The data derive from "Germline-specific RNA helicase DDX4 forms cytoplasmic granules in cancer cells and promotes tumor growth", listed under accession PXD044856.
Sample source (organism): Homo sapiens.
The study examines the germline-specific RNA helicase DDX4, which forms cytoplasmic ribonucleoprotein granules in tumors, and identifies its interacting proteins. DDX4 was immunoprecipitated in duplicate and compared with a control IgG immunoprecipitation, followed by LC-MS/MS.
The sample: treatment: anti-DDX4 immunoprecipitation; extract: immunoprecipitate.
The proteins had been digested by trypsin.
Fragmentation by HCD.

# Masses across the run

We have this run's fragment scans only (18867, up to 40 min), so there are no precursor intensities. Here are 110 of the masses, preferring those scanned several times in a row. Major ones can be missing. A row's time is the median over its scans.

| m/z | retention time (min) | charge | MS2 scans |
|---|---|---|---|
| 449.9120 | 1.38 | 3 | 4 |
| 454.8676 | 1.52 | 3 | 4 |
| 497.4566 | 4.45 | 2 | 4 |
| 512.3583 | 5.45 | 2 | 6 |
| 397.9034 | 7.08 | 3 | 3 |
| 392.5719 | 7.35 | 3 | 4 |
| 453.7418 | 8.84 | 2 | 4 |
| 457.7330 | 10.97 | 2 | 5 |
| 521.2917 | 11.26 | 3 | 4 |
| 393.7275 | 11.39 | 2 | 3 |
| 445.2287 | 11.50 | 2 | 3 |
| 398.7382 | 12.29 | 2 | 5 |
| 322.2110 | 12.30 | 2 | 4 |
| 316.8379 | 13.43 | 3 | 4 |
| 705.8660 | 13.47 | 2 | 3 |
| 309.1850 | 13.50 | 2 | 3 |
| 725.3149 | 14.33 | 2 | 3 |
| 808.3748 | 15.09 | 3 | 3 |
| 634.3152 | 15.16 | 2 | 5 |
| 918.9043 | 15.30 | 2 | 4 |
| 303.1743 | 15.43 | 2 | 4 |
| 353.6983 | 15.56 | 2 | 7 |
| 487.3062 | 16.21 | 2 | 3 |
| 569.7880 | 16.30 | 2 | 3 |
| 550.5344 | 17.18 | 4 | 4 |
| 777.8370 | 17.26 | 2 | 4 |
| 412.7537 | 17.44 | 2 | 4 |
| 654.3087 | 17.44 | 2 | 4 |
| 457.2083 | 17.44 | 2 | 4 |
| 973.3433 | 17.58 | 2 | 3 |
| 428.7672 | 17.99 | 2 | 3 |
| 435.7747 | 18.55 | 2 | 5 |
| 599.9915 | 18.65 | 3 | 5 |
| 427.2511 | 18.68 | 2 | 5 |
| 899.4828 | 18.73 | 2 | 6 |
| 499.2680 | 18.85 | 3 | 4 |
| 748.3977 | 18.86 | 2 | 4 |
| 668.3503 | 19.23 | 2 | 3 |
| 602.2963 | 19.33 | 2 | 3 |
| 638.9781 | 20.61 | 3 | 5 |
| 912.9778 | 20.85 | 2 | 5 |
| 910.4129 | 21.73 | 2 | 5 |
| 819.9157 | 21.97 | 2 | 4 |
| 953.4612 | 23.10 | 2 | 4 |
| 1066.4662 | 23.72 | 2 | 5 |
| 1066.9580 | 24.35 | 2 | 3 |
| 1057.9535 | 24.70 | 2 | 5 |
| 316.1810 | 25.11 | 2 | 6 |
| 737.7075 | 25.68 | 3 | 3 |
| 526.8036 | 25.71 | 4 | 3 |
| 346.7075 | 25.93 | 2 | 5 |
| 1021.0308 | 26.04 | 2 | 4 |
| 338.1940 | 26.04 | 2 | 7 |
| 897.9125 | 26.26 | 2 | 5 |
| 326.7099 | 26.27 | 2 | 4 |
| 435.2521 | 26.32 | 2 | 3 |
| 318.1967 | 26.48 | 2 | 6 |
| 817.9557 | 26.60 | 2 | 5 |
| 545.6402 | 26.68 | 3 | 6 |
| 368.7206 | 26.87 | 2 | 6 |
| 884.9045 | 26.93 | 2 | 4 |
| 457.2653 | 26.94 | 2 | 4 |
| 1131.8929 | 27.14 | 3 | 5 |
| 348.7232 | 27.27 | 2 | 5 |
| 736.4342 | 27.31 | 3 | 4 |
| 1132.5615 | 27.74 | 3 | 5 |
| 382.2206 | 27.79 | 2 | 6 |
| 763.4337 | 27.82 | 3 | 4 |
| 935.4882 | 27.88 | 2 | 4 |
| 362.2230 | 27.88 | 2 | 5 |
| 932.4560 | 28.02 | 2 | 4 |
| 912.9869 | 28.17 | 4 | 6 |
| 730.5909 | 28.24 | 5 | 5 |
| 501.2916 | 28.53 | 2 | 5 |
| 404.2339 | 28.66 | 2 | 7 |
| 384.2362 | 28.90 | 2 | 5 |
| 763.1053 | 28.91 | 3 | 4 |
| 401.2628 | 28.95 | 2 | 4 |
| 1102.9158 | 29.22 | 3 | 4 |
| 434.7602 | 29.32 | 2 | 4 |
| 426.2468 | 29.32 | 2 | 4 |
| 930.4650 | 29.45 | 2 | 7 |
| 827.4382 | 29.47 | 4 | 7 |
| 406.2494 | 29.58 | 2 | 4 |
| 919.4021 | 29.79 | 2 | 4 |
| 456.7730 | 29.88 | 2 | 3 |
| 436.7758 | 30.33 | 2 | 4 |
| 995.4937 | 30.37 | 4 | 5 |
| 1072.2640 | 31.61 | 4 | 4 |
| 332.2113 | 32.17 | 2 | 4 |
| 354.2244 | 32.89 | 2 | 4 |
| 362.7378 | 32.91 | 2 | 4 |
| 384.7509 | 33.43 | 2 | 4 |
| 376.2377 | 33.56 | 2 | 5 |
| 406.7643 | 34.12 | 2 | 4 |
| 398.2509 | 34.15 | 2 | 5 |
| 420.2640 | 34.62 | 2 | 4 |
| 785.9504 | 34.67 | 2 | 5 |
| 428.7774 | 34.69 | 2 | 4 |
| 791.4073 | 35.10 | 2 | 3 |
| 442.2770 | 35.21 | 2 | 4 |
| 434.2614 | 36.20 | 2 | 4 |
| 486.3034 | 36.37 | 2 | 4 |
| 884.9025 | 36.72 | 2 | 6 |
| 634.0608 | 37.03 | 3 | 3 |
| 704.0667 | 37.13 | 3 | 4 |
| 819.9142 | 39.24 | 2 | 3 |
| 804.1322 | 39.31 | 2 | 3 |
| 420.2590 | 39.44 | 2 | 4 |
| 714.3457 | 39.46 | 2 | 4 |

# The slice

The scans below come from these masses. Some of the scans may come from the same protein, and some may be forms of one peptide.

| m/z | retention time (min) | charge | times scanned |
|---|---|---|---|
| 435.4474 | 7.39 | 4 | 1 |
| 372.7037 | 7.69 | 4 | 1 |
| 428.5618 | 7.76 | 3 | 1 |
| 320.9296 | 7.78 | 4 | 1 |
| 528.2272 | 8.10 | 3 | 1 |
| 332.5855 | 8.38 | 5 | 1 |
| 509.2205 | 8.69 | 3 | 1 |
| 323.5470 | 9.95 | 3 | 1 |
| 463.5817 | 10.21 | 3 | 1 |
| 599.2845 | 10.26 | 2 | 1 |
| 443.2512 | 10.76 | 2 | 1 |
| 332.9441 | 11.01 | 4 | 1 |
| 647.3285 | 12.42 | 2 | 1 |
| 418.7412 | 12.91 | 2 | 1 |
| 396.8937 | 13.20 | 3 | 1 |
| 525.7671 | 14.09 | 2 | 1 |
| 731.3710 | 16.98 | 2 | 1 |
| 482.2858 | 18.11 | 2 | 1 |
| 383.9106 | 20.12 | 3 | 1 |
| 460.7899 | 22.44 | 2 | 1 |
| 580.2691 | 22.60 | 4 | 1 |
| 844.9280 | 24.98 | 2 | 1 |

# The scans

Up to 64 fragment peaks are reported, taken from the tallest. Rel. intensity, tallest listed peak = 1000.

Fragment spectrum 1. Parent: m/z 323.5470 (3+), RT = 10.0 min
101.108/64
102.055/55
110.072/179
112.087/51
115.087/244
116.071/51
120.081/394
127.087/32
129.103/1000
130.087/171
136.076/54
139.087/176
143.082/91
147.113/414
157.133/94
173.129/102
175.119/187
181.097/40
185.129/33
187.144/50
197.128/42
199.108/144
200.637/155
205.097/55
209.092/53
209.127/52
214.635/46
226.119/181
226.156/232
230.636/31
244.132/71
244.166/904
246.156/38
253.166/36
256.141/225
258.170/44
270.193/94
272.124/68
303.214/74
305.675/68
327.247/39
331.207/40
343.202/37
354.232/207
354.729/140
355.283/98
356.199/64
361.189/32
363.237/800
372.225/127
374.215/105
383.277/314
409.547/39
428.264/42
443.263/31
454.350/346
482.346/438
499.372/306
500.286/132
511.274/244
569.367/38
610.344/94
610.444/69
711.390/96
Assignments:
147.113 → y_1
244.166 → y_2
270.193 → b_2
383.277 → b_3
482.346 → b_4
610.444 → b_5
363.237 → b_6^2
129.103 → y_1-18
130.087 → y_1-17
226.156 → y_2-18
253.166 → b_2-17
127.087 → b_2-17^2
354.232 → b_6-18^2
355.283 → a_3
454.350 → a_4
101.108 → K immonium
112.087 → R-17 immonium
Potential peptides:
  RLLVKDPK, firm, 99%
From: Death-associated protein kinase 3 (DAPK3, O43293) (or a close relative)

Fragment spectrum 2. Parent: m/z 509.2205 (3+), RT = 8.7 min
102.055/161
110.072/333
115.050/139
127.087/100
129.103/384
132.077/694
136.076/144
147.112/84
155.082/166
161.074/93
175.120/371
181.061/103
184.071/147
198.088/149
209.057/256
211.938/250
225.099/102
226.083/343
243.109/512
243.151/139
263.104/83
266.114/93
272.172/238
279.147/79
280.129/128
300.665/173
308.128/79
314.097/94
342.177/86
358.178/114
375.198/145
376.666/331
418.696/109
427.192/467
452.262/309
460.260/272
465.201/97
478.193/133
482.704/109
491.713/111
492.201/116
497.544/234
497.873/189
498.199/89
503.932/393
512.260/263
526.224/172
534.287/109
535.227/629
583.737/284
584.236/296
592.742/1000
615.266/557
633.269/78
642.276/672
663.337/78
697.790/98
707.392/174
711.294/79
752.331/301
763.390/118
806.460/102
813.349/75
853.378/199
Assignments:
175.120 → y_1
375.198 → y_3
512.260 → y_4
615.266 → y_5
752.331 → y_6
376.666 → y_6^2
853.378 → y_7
427.192 → y_7^2
491.713 → y_8^2
535.227 → y_9^2
592.742 → y_10^2
642.276 → y_11^2
243.109 → b_2
342.177 → b_3
358.178 → y_3-17
482.704 → y_8-18^2
583.737 → y_10-18^2
584.236 → y_10-17^2
633.269 → y_11-18^2
697.790 → y_12-17^2
225.099 → b_2-18
226.083 → b_2-17
526.224 → b_5-18
102.055 → E immonium
110.072 → H immonium
Potential peptides:
  NQVDSETHCHAER, firm, 99%
From: DNA dC->dU-editing enzyme APOBEC-3C (APOBEC3C, Q9NRW3)

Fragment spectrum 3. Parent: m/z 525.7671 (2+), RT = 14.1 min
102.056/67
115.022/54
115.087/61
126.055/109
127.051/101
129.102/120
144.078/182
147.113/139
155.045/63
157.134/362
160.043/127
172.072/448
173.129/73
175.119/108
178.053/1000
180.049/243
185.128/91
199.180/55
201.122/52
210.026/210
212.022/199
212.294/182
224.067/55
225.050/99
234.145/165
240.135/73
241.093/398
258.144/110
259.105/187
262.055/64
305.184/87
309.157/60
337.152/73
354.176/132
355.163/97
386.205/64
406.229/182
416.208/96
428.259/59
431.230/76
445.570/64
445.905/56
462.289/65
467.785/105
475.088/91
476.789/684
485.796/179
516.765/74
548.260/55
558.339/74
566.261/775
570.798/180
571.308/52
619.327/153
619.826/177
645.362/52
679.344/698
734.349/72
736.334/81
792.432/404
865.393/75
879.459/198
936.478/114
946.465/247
Assignments:
147.113 → y_1
234.145 → y_2
305.184 → y_3
406.229 → y_4
566.261 → y_5
679.344 → y_6
792.432 → y_7
879.459 → y_8
936.478 → y_9
172.072 → b_2
259.105 → b_3
129.102 → y_1-18
431.230 → y_8-18^2
155.045 → b_2-17
241.093 → b_3-18
354.176 → b_4-18
355.163 → b_4-17
144.078 → a_2
516.765 → parent-18^2
173.129 → SL-28 internal
201.122 → SL internal
240.135 → GSL-18 internal
258.144 → GSL internal
Potential peptides:
  NGSLIC(cam)TASK, firm, 99%
From: Coronin-1C (CORO1C, Q9ULV4)

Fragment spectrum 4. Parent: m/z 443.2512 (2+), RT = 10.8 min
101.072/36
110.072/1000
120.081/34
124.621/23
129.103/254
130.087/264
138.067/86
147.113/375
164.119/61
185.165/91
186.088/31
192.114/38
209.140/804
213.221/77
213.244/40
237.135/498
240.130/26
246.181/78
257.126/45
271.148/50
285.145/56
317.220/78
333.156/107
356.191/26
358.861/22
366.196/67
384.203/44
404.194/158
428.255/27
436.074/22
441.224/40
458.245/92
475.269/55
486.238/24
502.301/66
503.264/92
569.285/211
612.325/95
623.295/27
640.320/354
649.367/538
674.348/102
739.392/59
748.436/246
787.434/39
Assignments:
147.113 → y_1
246.181 → y_2
317.220 → y_3
502.301 → y_5
649.367 → y_6
748.436 → y_7
237.135 → b_2
384.203 → b_3
441.224 → b_4
569.285 → b_5
285.145 → b_5^2
640.320 → b_6
739.392 → b_7
129.103 → y_1-18
130.087 → y_1-17
428.255 → y_4-17
366.196 → b_3-18
623.295 → b_6-17
209.140 → a_2
612.325 → a_6
186.088 → GQ internal
257.126 → GQA internal
333.156 → FGQ internal
356.191 → GQAV internal
404.194 → FGQA internal
101.072 → Q immonium
110.072 → H immonium
120.081 → F immonium
Potential peptides:
  HVFGQAVK, firm, 99%
From: Coronin-1C (CORO1C, Q9ULV4)

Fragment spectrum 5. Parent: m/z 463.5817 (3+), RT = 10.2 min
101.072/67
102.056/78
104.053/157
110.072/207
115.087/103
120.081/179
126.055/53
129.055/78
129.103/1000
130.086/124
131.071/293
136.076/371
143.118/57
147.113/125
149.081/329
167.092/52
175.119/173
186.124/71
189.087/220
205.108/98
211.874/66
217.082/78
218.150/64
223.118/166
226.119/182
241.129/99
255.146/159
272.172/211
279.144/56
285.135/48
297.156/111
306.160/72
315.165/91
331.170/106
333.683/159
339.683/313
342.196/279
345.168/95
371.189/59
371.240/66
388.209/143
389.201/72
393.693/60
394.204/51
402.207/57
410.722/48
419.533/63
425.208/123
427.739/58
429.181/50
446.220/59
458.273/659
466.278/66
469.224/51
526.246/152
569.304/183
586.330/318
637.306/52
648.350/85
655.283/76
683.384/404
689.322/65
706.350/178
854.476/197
Assignments:
175.119 → y_1
272.172 → y_2
371.240 → y_3
458.273 → y_4
586.330 → y_5
683.384 → y_6
342.196 → y_6^2
186.124 → b_2
706.350 → b_6
402.207 → b_7^2
255.146 → y_2-17
569.304 → y_5-17
333.683 → y_6-17^2
689.322 → b_6-17
345.168 → b_6-17^2
393.693 → b_7-17^2
297.156 → QSV-18 internal
315.165 → QSV internal
101.072 → Q immonium
136.076 → Y immonium
Potential peptides:
  GKKDNYPQSVPR, firm, 99%
From: Unconventional myosin-Ic (MYO1C, O00159)

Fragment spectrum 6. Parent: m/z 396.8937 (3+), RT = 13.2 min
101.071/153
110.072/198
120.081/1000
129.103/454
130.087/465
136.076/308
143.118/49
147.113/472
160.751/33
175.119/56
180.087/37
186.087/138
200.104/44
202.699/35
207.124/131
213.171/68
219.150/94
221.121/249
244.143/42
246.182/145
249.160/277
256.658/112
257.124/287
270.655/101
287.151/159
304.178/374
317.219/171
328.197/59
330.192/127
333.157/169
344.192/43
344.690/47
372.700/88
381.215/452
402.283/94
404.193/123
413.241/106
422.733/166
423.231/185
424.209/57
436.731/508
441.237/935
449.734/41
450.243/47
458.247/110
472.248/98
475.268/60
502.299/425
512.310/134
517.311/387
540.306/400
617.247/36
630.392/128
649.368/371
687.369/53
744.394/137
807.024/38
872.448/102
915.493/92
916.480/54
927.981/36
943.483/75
Relative to scan 4, this peptide measures about 303.17 Da heavier. The peaks in common include scan 4's y_1, y_2, y_3, y_5 and y_6. Moved by the same mass, divided by the ion's charge: scan 4's b_2 to 540.306 (b_4 here), b_3 to 687.369 (b_5 here), b_4 to 744.394 (b_6 here), b_5 to 872.448 (b_7 here), b_5^2 to 436.731 (b_7^2 here).
Assignments:
147.113 → y_1
246.182 → y_2
317.219 → y_3
502.299 → y_5
649.368 → y_6
304.178 → b_2
441.237 → b_3
221.121 → b_3^2
540.306 → b_4
270.655 → b_4^2
687.369 → b_5
344.192 → b_5^2
744.394 → b_6
372.700 → b_6^2
872.448 → b_7
436.731 → b_7^2
943.483 → b_8
472.248 → b_8^2
129.103 → y_1-18
130.087 → y_1-17
287.151 → b_2-17
423.231 → b_3-18
424.209 → b_3-17
413.241 → a_3
512.310 → a_4
915.493 → a_8
186.087 → GQ internal
200.104 → QA internal
257.124 → GQA internal
333.157 → FGQ internal
404.193 → FGQA internal
101.071 → Q immonium
110.072 → H immonium
120.081 → F immonium
Potential peptides:
  FRHVFGQAVK, firm, 99%
From: Coronin-1C (CORO1C, Q9ULV4)

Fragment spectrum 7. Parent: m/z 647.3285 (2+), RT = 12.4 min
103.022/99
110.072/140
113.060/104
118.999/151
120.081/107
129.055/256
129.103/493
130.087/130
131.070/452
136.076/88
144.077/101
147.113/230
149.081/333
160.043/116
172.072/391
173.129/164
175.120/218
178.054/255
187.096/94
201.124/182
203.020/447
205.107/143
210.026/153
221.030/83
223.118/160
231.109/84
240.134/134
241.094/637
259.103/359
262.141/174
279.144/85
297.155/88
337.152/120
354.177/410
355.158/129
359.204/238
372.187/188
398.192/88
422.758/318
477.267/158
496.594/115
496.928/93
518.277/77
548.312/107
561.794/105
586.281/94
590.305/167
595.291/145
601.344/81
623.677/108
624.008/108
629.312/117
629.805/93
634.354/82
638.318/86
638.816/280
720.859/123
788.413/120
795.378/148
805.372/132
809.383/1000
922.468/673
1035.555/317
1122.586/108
Compared with scan 3, this peptide measures about 243.12 Da heavier. Recurring here: scan 3's b_2, b_3 and y_1. Moved by the same mass: scan 3's y_2 to 477.267 (y_4 here), y_3 to 548.312 (y_5 here), y_5 to 809.383 (y_7 here), y_6 to 922.468 (y_8 here), y_7 to 1035.555 (y_9 here).
Assignments:
147.113 → y_1
262.141 → y_2
477.267 → y_4
548.312 → y_5
809.383 → y_7
922.468 → y_8
1035.555 → y_9
518.277 → y_9^2
1122.586 → y_10
561.794 → y_10^2
590.305 → y_11^2
172.072 → b_2
259.103 → b_3
372.187 → b_4
129.103 → y_1-18
130.087 → y_1-17
241.094 → b_3-18
354.177 → b_4-18
355.158 → b_4-17
144.077 → a_2
231.109 → a_3
638.318 → parent-18^2
638.816 → parent-17^2
173.129 → SL-28 internal
201.124 → SL internal
Potential peptides:
  NGSLIC(cam)TASKDK, firm, 99%
From: Coronin-1C (CORO1C, Q9ULV4)

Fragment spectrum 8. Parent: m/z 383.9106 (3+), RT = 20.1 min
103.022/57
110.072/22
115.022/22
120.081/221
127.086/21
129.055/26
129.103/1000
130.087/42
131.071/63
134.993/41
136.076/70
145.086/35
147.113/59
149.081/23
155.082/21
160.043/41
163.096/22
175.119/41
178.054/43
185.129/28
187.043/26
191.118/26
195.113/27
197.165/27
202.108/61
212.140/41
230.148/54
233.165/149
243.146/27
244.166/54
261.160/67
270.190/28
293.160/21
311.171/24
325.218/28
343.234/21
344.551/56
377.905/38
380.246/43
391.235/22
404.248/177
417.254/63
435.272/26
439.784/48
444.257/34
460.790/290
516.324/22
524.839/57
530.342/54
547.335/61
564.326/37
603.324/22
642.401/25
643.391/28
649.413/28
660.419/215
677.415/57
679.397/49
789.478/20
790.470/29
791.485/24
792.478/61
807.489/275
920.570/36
Assignments:
147.113 → y_1
244.166 → y_2
391.235 → y_3
547.335 → y_4
660.419 → y_5
807.489 → y_6
404.248 → y_6^2
920.570 → y_7
460.790 → y_7^2
524.839 → y_8^2
230.148 → b_2
343.234 → b_3
380.246 → b_6^2
129.103 → y_1-18
130.087 → y_1-17
643.391 → y_5-17
516.324 → y_8-17^2
212.140 → b_2-18
377.905 → parent-18^3
233.165 → IF-28 internal
261.160 → IF internal
530.342 → IFIR internal
564.326 → FIRF internal
120.081 → F immonium
Potential peptides:
  TKIFIRFPK, firm, 99%
From: Unconventional myosin-Ic (MYO1C, O00159)

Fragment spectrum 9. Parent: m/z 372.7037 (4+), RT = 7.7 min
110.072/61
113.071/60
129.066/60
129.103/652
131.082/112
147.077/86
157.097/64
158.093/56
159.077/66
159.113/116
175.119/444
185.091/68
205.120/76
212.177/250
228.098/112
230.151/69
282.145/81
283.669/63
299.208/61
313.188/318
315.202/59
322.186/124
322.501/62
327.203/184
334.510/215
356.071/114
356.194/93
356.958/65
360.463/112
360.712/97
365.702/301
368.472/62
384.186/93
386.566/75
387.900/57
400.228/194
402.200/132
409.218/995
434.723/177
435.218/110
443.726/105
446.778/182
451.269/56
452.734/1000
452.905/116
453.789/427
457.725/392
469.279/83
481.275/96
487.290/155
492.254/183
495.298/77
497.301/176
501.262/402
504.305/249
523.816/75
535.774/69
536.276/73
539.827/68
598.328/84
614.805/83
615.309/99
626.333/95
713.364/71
Assignments:
175.119 → y_1
400.228 → y_3
322.186 → y_5^2
365.702 → y_6^2
409.218 → y_7^2
452.734 → y_8^2
501.262 → y_9^2
334.510 → y_9^3
299.208 → b_3
487.290 → b_5
158.093 → y_1-17
626.333 → y_5-17
713.364 → y_6-17
443.726 → y_8-18^2
492.254 → y_9-18^2
614.805 → y_12-18^2
469.279 → b_5-18
283.669 → b_6-18^2
536.276 → b_11-17^2
131.082 → GT-28 internal
157.097 → SP-28 internal
159.077 → GT internal
185.091 → SP internal
615.309 → y_12-18^2 13C
Potential peptides:
  LKGTSPSSSSRPQR, firm, 98%
From: Nuclear pore complex protein Nup93 (NUP93, Q8N1F7)

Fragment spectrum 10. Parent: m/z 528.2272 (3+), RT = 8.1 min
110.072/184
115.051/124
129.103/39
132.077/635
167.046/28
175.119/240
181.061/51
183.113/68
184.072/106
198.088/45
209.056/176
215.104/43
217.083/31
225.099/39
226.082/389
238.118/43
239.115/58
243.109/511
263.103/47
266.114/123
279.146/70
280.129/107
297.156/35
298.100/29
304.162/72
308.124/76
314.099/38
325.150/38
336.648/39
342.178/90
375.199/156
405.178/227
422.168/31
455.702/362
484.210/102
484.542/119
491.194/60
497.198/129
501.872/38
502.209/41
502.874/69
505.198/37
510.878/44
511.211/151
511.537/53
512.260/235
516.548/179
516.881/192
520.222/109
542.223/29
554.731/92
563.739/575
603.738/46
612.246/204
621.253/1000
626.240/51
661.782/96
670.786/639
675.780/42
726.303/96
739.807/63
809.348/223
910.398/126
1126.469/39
Relative to scan 2, this peptide measures about 57.02 Da heavier. Recurring here: that scan's b_2, b_3, y_1, y_3 and y_4. Shifted by that mass, divided by the ion's charge: scan 2's y_6 to 809.348, y_6^2 to 405.178, y_7 to 910.398, y_7^2 to 455.702, y_8^2 to 520.222.
Assignments:
175.119 → y_1
304.162 → y_2
375.199 → y_3
512.260 → y_4
336.648 → y_5^2
809.348 → y_6
405.178 → y_6^2
910.398 → y_7
455.702 → y_7^2
520.222 → y_8^2
1126.469 → y_9
563.739 → y_9^2
621.253 → y_10^2
670.786 → y_11^2
243.109 → b_2
342.178 → b_3
554.731 → y_9-18^2
612.246 → y_10-18^2
661.782 → y_11-18^2
726.303 → y_12-17^2
225.099 → b_2-18
226.082 → b_2-17
325.150 → b_3-17
215.104 → VD internal
217.083 → SE internal
239.115 → TH internal
298.100 → HC(cam) internal
110.072 → H immonium
Potential peptides:
  NQVDSETHC(cam)HAER, firm, 99%
From: DNA dC->dU-editing enzyme APOBEC-3C (APOBEC3C, Q9NRW3)

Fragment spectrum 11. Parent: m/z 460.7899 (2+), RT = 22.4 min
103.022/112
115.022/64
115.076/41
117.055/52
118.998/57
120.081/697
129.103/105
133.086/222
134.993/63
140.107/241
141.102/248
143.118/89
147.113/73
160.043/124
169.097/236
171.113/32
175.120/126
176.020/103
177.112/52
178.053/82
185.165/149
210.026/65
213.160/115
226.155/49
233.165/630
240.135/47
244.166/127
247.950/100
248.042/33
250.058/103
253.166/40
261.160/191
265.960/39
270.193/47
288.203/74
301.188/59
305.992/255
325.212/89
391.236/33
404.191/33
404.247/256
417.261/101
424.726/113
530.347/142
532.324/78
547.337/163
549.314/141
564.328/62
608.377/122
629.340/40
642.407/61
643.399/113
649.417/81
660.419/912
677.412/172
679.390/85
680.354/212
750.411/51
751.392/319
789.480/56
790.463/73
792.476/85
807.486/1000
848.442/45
Against scan 8, this peptide measures about 229.14 Da lighter. Shared peaks include scan 8's y_1, y_2, y_3, y_4, y_5, y_6 and y_6^2.
Assignments:
147.113 → y_1
244.166 → y_2
391.236 → y_3
547.337 → y_4
660.419 → y_5
807.486 → y_6
404.247 → y_6^2
261.160 → b_2
530.347 → b_4
677.412 → b_5
129.103 → y_1-18
226.155 → y_2-18
643.399 → y_5-17
790.463 → y_6-17
233.165 → a_2
649.417 → a_5
270.193 → IR internal
417.261 → FIR internal
564.328 → FIRF internal
120.081 → F immonium
Potential peptides:
  IFIRFPK, firm, 99%
From: Unconventional myosin-Ic (MYO1C, O00159)
Likely interfering peptide: APAMFNIR (2+, m/z 460.24): b_2 169.097, y_1 175.120, b_3 240.135, y_2 288.203, y_4 549.314, y_5 680.354, y_6 751.392, y_7 848.442

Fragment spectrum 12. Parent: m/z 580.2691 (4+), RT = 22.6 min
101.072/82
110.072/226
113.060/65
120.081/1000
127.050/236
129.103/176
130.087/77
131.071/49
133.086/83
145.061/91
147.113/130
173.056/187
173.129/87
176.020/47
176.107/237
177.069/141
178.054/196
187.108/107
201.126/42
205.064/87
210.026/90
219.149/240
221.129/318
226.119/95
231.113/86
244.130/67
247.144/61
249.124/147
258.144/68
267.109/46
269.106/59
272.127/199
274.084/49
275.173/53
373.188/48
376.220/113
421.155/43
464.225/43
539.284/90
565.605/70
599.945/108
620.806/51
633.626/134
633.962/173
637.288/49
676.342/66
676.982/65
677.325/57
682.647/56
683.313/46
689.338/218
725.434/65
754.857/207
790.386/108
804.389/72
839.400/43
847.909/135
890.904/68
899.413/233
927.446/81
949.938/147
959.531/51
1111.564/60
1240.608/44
Assignments:
147.113 → y_1
275.173 → y_2
376.220 → y_3
539.284 → y_4
676.342 → y_5
226.119 → y_5^3
790.386 → y_6
927.446 → y_7
464.225 → y_7^2
1111.564 → y_9
1240.608 → y_10
620.806 → y_10^2
689.338 → y_11^2
129.103 → y_1-18
130.087 → y_1-17
258.144 → y_2-17
101.072 → Q immonium
110.072 → H immonium
120.081 → F immonium
Potential peptides:
  NVFSC(cam)SVM(ox)HEALHNHYTQK, firm, 98%
From: Immunoglobulin gamma-1 heavy chain (P0DOX5) (or a close relative)

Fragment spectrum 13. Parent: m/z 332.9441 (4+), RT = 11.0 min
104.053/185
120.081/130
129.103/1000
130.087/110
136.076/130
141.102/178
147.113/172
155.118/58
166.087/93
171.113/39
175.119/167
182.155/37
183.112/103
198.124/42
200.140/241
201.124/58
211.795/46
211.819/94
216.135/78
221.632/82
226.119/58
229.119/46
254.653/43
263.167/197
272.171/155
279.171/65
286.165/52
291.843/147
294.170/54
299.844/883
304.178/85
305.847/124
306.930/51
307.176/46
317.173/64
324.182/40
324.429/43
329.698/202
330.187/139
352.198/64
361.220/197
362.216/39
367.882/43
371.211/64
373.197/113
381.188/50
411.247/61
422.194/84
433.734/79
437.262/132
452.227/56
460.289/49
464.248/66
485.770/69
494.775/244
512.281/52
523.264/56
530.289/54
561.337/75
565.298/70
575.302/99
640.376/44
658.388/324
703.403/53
Assignments:
147.113 → y_1
460.289 → y_4
561.337 → y_5
658.388 → y_6
329.698 → y_6^2
437.262 → y_8^2
291.843 → y_8^3
494.775 → y_9^2
330.187 → y_9^3
367.882 → y_10^3
129.103 → y_1-18
130.087 → y_1-17
640.376 → y_6-18
485.770 → y_9-18^2
200.140 → a_2
512.281 → PTANK internal
Potential peptides:
  NILDSKPTANKK, firm, 99%
From: Coronin-1C (CORO1C, Q9ULV4)

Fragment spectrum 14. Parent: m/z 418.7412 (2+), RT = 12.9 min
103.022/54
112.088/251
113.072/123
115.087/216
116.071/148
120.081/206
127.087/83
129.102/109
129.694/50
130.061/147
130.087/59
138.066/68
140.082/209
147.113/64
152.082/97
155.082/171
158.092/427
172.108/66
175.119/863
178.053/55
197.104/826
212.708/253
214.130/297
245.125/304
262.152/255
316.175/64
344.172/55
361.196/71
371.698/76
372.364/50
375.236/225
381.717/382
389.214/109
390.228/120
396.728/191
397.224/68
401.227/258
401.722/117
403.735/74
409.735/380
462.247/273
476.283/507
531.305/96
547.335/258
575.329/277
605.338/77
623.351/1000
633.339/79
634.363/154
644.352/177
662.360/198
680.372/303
Assignments:
175.119 → y_1
262.152 → y_2
375.236 → y_3
476.283 → y_4
623.351 → y_5
390.228 → y_6^2
214.130 → b_2
361.196 → b_3
462.247 → b_4
575.329 → b_5
662.360 → b_6
158.092 → y_1-17
245.125 → y_2-17
605.338 → y_5-18
381.717 → y_6-17^2
197.104 → b_2-17
344.172 → b_3-17
644.352 → b_6-18
547.335 → a_5
634.363 → a_6
409.735 → parent-18^2
112.088 → R-17 immonium
120.081 → F immonium
Potential peptides:
  GRFTISR, fair, 70%
  GRFTLSR, speculative, 25%
Leucine and isoleucine cannot be told apart here.
From: Immunoglobulin gamma-1 heavy chain (P0DOX5) (or a close relative)

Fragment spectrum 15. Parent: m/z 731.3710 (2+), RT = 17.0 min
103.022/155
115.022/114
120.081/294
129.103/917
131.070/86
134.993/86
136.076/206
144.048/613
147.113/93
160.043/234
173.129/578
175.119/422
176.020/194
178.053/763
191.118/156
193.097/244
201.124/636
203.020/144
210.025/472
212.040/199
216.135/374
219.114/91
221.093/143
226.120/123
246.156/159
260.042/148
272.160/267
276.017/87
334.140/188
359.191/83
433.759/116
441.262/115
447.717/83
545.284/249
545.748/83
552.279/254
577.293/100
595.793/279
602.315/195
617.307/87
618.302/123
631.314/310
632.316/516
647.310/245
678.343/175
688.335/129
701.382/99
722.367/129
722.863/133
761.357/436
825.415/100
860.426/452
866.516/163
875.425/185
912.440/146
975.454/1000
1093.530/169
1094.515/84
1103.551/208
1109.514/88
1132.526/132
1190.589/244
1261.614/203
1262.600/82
Assignments:
175.119 → y_1
545.284 → y_4
632.316 → y_5
761.357 → y_6
860.426 → y_7
975.454 → y_8
1103.551 → y_9
552.279 → y_9^2
1190.589 → y_10
595.793 → y_10^2
1261.614 → y_11
631.314 → y_11^2
201.124 → b_2
272.160 → b_3
359.191 → b_4
602.315 → b_6
701.382 → b_7
173.129 → a_2
722.367 → parent-18^2
722.863 → parent-17^2
216.135 → SK internal
Potential peptides:
  SLASKDVESPSWR, firm, 99%
From: Unconventional myosin-Ic (MYO1C, O00159)

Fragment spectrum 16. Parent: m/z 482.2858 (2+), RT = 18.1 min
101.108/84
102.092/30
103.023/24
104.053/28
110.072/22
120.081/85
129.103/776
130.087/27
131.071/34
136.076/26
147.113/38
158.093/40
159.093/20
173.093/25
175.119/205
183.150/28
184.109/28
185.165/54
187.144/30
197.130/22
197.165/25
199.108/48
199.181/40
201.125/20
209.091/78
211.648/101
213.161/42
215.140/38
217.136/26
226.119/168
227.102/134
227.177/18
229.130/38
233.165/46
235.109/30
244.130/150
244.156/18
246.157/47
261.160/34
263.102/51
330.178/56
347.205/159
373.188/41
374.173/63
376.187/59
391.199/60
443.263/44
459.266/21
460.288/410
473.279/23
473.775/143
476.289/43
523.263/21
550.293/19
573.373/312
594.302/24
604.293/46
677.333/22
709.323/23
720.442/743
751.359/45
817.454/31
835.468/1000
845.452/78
Assignments:
147.113 → y_1
261.160 → y_2
460.288 → y_4
573.373 → y_5
720.442 → y_6
835.468 → y_7
244.130 → b_2
391.199 → b_3
817.454 → b_7
129.103 → y_1-18
130.087 → y_1-17
443.263 → y_4-17
226.119 → b_2-18
227.102 → b_2-17
373.188 → b_3-18
374.173 → b_3-17
101.108 → a_1
473.279 → parent-18^2
473.775 → parent-17^2
235.109 → DF-28 internal
263.102 → DF internal
376.187 → DFI internal
120.081 → F immonium
Potential peptides:
  KDFIKANK, fair, 70%

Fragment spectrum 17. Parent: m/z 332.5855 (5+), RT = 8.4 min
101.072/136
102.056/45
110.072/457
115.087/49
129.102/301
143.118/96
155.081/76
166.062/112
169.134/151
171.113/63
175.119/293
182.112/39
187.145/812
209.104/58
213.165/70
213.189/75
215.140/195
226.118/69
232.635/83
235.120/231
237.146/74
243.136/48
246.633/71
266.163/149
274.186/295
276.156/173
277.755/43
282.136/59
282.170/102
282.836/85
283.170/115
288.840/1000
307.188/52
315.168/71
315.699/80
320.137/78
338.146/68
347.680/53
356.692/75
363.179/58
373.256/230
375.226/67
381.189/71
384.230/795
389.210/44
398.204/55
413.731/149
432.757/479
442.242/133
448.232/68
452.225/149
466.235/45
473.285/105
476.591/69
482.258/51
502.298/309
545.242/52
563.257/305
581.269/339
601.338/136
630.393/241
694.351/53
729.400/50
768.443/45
Assignments:
175.119 → y_1
274.186 → y_2
373.256 → y_3
502.298 → y_4
630.393 → y_5
315.699 → y_5^2
384.230 → y_6^2
432.757 → y_7^2
288.840 → y_7^3
482.258 → y_12^3
215.140 → b_2
398.204 → b_7^2
307.188 → y_5-17^2
375.226 → y_6-18^2
187.145 → a_2
209.104 → AH internal
235.120 → PH internal
243.136 → LE internal
266.163 → HK internal
320.137 → EAH-18 internal
338.146 → EAH internal
381.189 → HKD internal
452.225 → AHKD internal
102.056 → E immonium
110.072 → H immonium
Potential peptides:
  TLEAHKDPHKEVVR, firm, 99%
From: CLIP-associating protein 2 (CLASP2, O75122)

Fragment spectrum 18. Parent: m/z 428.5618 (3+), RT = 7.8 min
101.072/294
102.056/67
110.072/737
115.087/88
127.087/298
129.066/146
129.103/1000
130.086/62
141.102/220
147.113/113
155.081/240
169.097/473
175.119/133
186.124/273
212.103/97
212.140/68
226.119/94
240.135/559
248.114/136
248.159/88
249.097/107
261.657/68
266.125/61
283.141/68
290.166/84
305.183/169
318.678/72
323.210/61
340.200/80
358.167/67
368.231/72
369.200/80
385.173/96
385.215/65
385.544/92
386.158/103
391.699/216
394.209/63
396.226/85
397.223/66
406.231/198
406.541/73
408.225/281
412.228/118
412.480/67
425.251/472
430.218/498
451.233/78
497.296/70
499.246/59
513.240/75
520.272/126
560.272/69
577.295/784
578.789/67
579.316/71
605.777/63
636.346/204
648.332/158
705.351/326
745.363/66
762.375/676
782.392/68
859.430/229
Assignments:
147.113 → y_1
248.159 → y_2
305.183 → y_3
406.231 → y_4
520.272 → y_5
577.295 → y_6
648.332 → y_7
705.351 → y_8
762.375 → y_9
859.430 → y_10
430.218 → y_10^2
186.124 → b_2
425.251 → b_5
261.657 → b_6^2
290.166 → b_7^2
636.346 → b_8
318.678 → b_8^2
129.103 → y_1-18
130.086 → y_1-17
560.272 → y_6-17
169.097 → b_2-17
408.225 → b_5-17
101.072 → GA-28 internal
127.087 → PG-28 internal
129.066 → GA internal
155.081 → PG internal
212.103 → PGG internal
226.119 → APG internal
240.135 → PAA internal
283.141 → APGG internal
368.231 → KPAA internal
394.209 → PAAPG internal
451.233 → PAAPGG internal
Potential peptides:
  GKPAAPGGAGNTGTK, firm, 99%
From: Cytoskeleton-associated protein 5 (CKAP5, Q14008)

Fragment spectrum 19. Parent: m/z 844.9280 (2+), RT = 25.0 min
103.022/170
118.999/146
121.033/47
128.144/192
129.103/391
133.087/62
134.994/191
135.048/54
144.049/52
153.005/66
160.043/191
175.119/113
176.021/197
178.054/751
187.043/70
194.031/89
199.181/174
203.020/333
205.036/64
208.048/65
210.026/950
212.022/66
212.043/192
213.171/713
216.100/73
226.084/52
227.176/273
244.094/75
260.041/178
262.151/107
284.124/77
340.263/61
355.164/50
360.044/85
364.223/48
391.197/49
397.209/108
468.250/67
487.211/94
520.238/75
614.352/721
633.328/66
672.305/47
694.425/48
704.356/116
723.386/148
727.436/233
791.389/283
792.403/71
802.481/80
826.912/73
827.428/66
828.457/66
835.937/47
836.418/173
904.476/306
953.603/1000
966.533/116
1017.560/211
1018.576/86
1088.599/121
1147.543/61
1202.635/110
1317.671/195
Assignments:
175.119 → y_1
262.151 → y_2
391.197 → y_3
520.238 → y_4
633.328 → y_5
704.356 → y_6
791.389 → y_7
904.476 → y_8
1017.560 → y_9
1088.599 → y_10
1202.635 → y_11
1317.671 → y_12
723.386 → y_13^2
244.094 → b_2
487.211 → b_4
672.305 → b_6
226.084 → b_2-18
355.164 → b_3-17
216.100 → a_2
835.937 → parent-18^2
836.418 → parent-17^2
Potential peptides:
  NEKDNALLSAIEESR, firm, 99%
From: Nuclear pore complex protein Nup93 (NUP93, Q8N1F7)

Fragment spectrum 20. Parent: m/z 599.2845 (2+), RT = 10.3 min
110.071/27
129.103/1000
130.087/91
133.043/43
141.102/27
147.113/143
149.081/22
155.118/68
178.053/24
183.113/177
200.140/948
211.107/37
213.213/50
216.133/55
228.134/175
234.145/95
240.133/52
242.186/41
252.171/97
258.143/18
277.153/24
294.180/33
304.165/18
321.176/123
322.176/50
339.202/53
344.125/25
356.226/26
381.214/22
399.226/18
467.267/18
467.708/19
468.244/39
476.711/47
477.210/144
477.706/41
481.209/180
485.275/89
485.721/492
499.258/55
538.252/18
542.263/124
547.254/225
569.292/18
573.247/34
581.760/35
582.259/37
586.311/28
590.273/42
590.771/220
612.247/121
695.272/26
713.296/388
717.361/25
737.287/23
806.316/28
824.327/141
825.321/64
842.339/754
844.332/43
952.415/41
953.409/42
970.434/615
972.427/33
Assignments:
147.113 → y_1
234.145 → y_2
321.176 → y_3
481.209 → y_4
612.247 → y_5
713.296 → y_6
842.339 → y_7
970.434 → y_8
485.721 → y_8^2
542.263 → y_9^2
228.134 → b_2
356.226 → b_3
485.275 → b_4
717.361 → b_6
129.103 → y_1-18
130.087 → y_1-17
216.133 → y_2-18
824.327 → y_7-18
952.415 → y_8-18
953.409 → y_8-17
476.711 → y_8-18^2
477.210 → y_8-17^2
211.107 → b_2-17
339.202 → b_3-17
468.244 → b_4-17
569.292 → b_5-17
200.140 → a_2
590.273 → parent-18^2
590.771 → parent-17^2
240.133 → KE-18 internal
242.186 → LK internal
258.143 → KE internal
133.043 → C(cam) immonium
Potential peptides:
  NLKETMC(cam)SSK, firm, 99%
From: Unconventional myosin-Ic (MYO1C, O00159)

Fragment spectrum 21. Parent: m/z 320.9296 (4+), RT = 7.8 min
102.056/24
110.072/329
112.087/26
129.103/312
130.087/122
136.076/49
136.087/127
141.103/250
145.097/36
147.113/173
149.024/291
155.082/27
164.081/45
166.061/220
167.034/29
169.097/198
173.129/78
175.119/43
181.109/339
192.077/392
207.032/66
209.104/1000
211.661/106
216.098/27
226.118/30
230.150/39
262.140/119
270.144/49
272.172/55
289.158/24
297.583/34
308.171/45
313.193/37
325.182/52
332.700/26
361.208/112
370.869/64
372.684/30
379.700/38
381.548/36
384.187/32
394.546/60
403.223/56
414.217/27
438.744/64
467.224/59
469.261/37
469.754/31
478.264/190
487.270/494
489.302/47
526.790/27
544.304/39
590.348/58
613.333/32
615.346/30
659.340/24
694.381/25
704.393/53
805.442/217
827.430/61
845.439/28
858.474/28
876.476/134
Assignments:
147.113 → y_1
262.140 → y_2
361.208 → y_3
181.109 → y_3^2
489.302 → y_4
590.348 → y_5
704.393 → y_6
805.442 → y_7
403.223 → y_7^2
876.476 → y_8
438.744 → y_8^2
487.270 → y_9^2
325.182 → y_9^3
370.869 → y_10^3
394.546 → y_11^3
308.171 → b_3
289.158 → b_6^2
129.103 → y_1-18
130.087 → y_1-17
858.474 → y_8-18
478.264 → y_9-18^2
270.144 → PAT internal
384.187 → PATN internal
613.333 → PATNTK internal
110.072 → H immonium
Potential peptides:
  VAHPATNTKVDK, firm, 99%

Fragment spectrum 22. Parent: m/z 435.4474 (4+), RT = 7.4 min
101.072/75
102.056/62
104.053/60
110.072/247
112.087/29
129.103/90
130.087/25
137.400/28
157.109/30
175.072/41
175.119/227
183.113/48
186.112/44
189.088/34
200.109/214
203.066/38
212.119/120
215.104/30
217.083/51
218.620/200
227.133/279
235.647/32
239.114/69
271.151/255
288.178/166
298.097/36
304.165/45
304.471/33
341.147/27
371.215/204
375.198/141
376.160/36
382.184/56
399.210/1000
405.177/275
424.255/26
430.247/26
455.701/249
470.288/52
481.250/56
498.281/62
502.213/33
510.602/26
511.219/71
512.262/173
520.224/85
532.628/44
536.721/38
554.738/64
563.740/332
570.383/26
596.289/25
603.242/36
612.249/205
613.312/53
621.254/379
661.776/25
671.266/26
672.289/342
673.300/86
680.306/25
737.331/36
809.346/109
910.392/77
Compared with scan 10, this peptide measures about 156.10 Da heavier. Recurring here: scan 10's y_4, y_6, y_6^2, y_7, y_7^2, y_8^2, y_9^2 and y_10^2. Moved by the same mass: scan 10's b_2 to 399.210 (b_3 here), b_3 to 498.281 (b_4 here).
Assignments:
175.119 → y_1
304.165 → y_2
375.198 → y_3
512.262 → y_4
672.289 → y_5
809.346 → y_6
405.177 → y_6^2
910.392 → y_7
455.701 → y_7^2
520.224 → y_8^2
563.740 → y_9^2
376.160 → y_9^3
621.254 → y_10^2
271.151 → b_2
399.210 → b_3
200.109 → b_3^2
498.281 → b_4
613.312 → b_5
157.109 → y_1-18
511.219 → y_8-18^2
554.738 → y_9-18^2
612.249 → y_10-18^2
661.776 → y_11-18^2
382.184 → b_3-17
481.250 → b_4-17
371.215 → a_3
175.072 → DS-28 internal
189.088 → SE-28 internal
203.066 → DS internal
215.104 → VD internal
217.083 → SE internal
239.114 → TH internal
298.097 → HC(cam) internal
101.072 → Q immonium
102.056 → E immonium
110.072 → H immonium
112.087 → R-17 immonium
Potential peptides:
  RNQVDSETHC(cam)HAER, firm, 99%
From: DNA dC->dU-editing enzyme APOBEC-3C (APOBEC3C, Q9NRW3)

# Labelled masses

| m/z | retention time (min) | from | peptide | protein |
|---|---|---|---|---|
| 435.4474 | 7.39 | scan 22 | RNQVDSETHC(cam)HAER | APOBEC3C |
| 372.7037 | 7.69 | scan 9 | LKGTSPSSSSRPQR | NUP93 |
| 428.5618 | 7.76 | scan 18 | GKPAAPGGAGNTGTK | CKAP5 |
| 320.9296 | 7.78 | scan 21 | VAHPATNTKVDK | - |
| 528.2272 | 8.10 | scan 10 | NQVDSETHC(cam)HAER | APOBEC3C |
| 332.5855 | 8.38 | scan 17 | TLEAHKDPHKEVVR | CLASP2 |
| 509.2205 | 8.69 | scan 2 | NQVDSETHCHAER | APOBEC3C |
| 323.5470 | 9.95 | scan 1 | RLLVKDPK | DAPK3 (or a close relative) |
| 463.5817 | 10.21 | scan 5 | GKKDNYPQSVPR | MYO1C |
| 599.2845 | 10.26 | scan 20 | NLKETMC(cam)SSK | MYO1C |
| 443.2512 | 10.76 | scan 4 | HVFGQAVK | CORO1C |
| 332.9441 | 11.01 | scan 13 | NILDSKPTANKK | CORO1C |
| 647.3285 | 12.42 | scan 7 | NGSLIC(cam)TASKDK | CORO1C |
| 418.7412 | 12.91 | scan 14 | GRFTISR (I or L uncertain) | Immunoglobulin gamma-1 heavy chain (P0DOX5) (or a close relative) |
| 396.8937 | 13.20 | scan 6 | FRHVFGQAVK | CORO1C |
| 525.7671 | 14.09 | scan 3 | NGSLIC(cam)TASK | CORO1C |
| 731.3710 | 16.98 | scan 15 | SLASKDVESPSWR | MYO1C |
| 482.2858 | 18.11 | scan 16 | KDFIKANK (uncertain) | - |
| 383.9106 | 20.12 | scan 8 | TKIFIRFPK | MYO1C |
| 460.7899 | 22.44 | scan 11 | IFIRFPK | MYO1C |
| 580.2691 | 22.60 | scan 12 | NVFSC(cam)SVM(ox)HEALHNHYTQK | Immunoglobulin gamma-1 heavy chain (P0DOX5) (or a close relative) |
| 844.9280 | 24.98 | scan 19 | NEKDNALLSAIEESR | NUP93 |

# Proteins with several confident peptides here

- Scans 2, 10 and 22: 2 peptides of DNA dC->dU-editing enzyme APOBEC-3C (APOBEC3C, Q9NRW3). These scans cover residues 56-69 of its 190 residues.
- Scans 3, 4, 6, 7 and 13: 5 peptides of Coronin-1C (CORO1C, Q9ULV4). These scans cover residues 10-19, 185-196 and 408-419 of its 474 residues.
- Scans 5, 8, 11, 15 and 20: 5 peptides of Unconventional myosin-Ic (MYO1C, O00159). These scans cover residues 400-412, 569-578, 713-721 and 883-894 of its 1063 residues.
- Scans 9 and 19: 2 peptides of Nuclear pore complex protein Nup93 (NUP93, Q8N1F7). These scans cover residues 104-118 and 763-776 of its 819 residues.
- Scans 12 and 14: 2 peptides of Immunoglobulin gamma-1 heavy chain (P0DOX5). These scans cover residues 66-72 and 423-441 of its 449 residues. Each could also come from a close relative.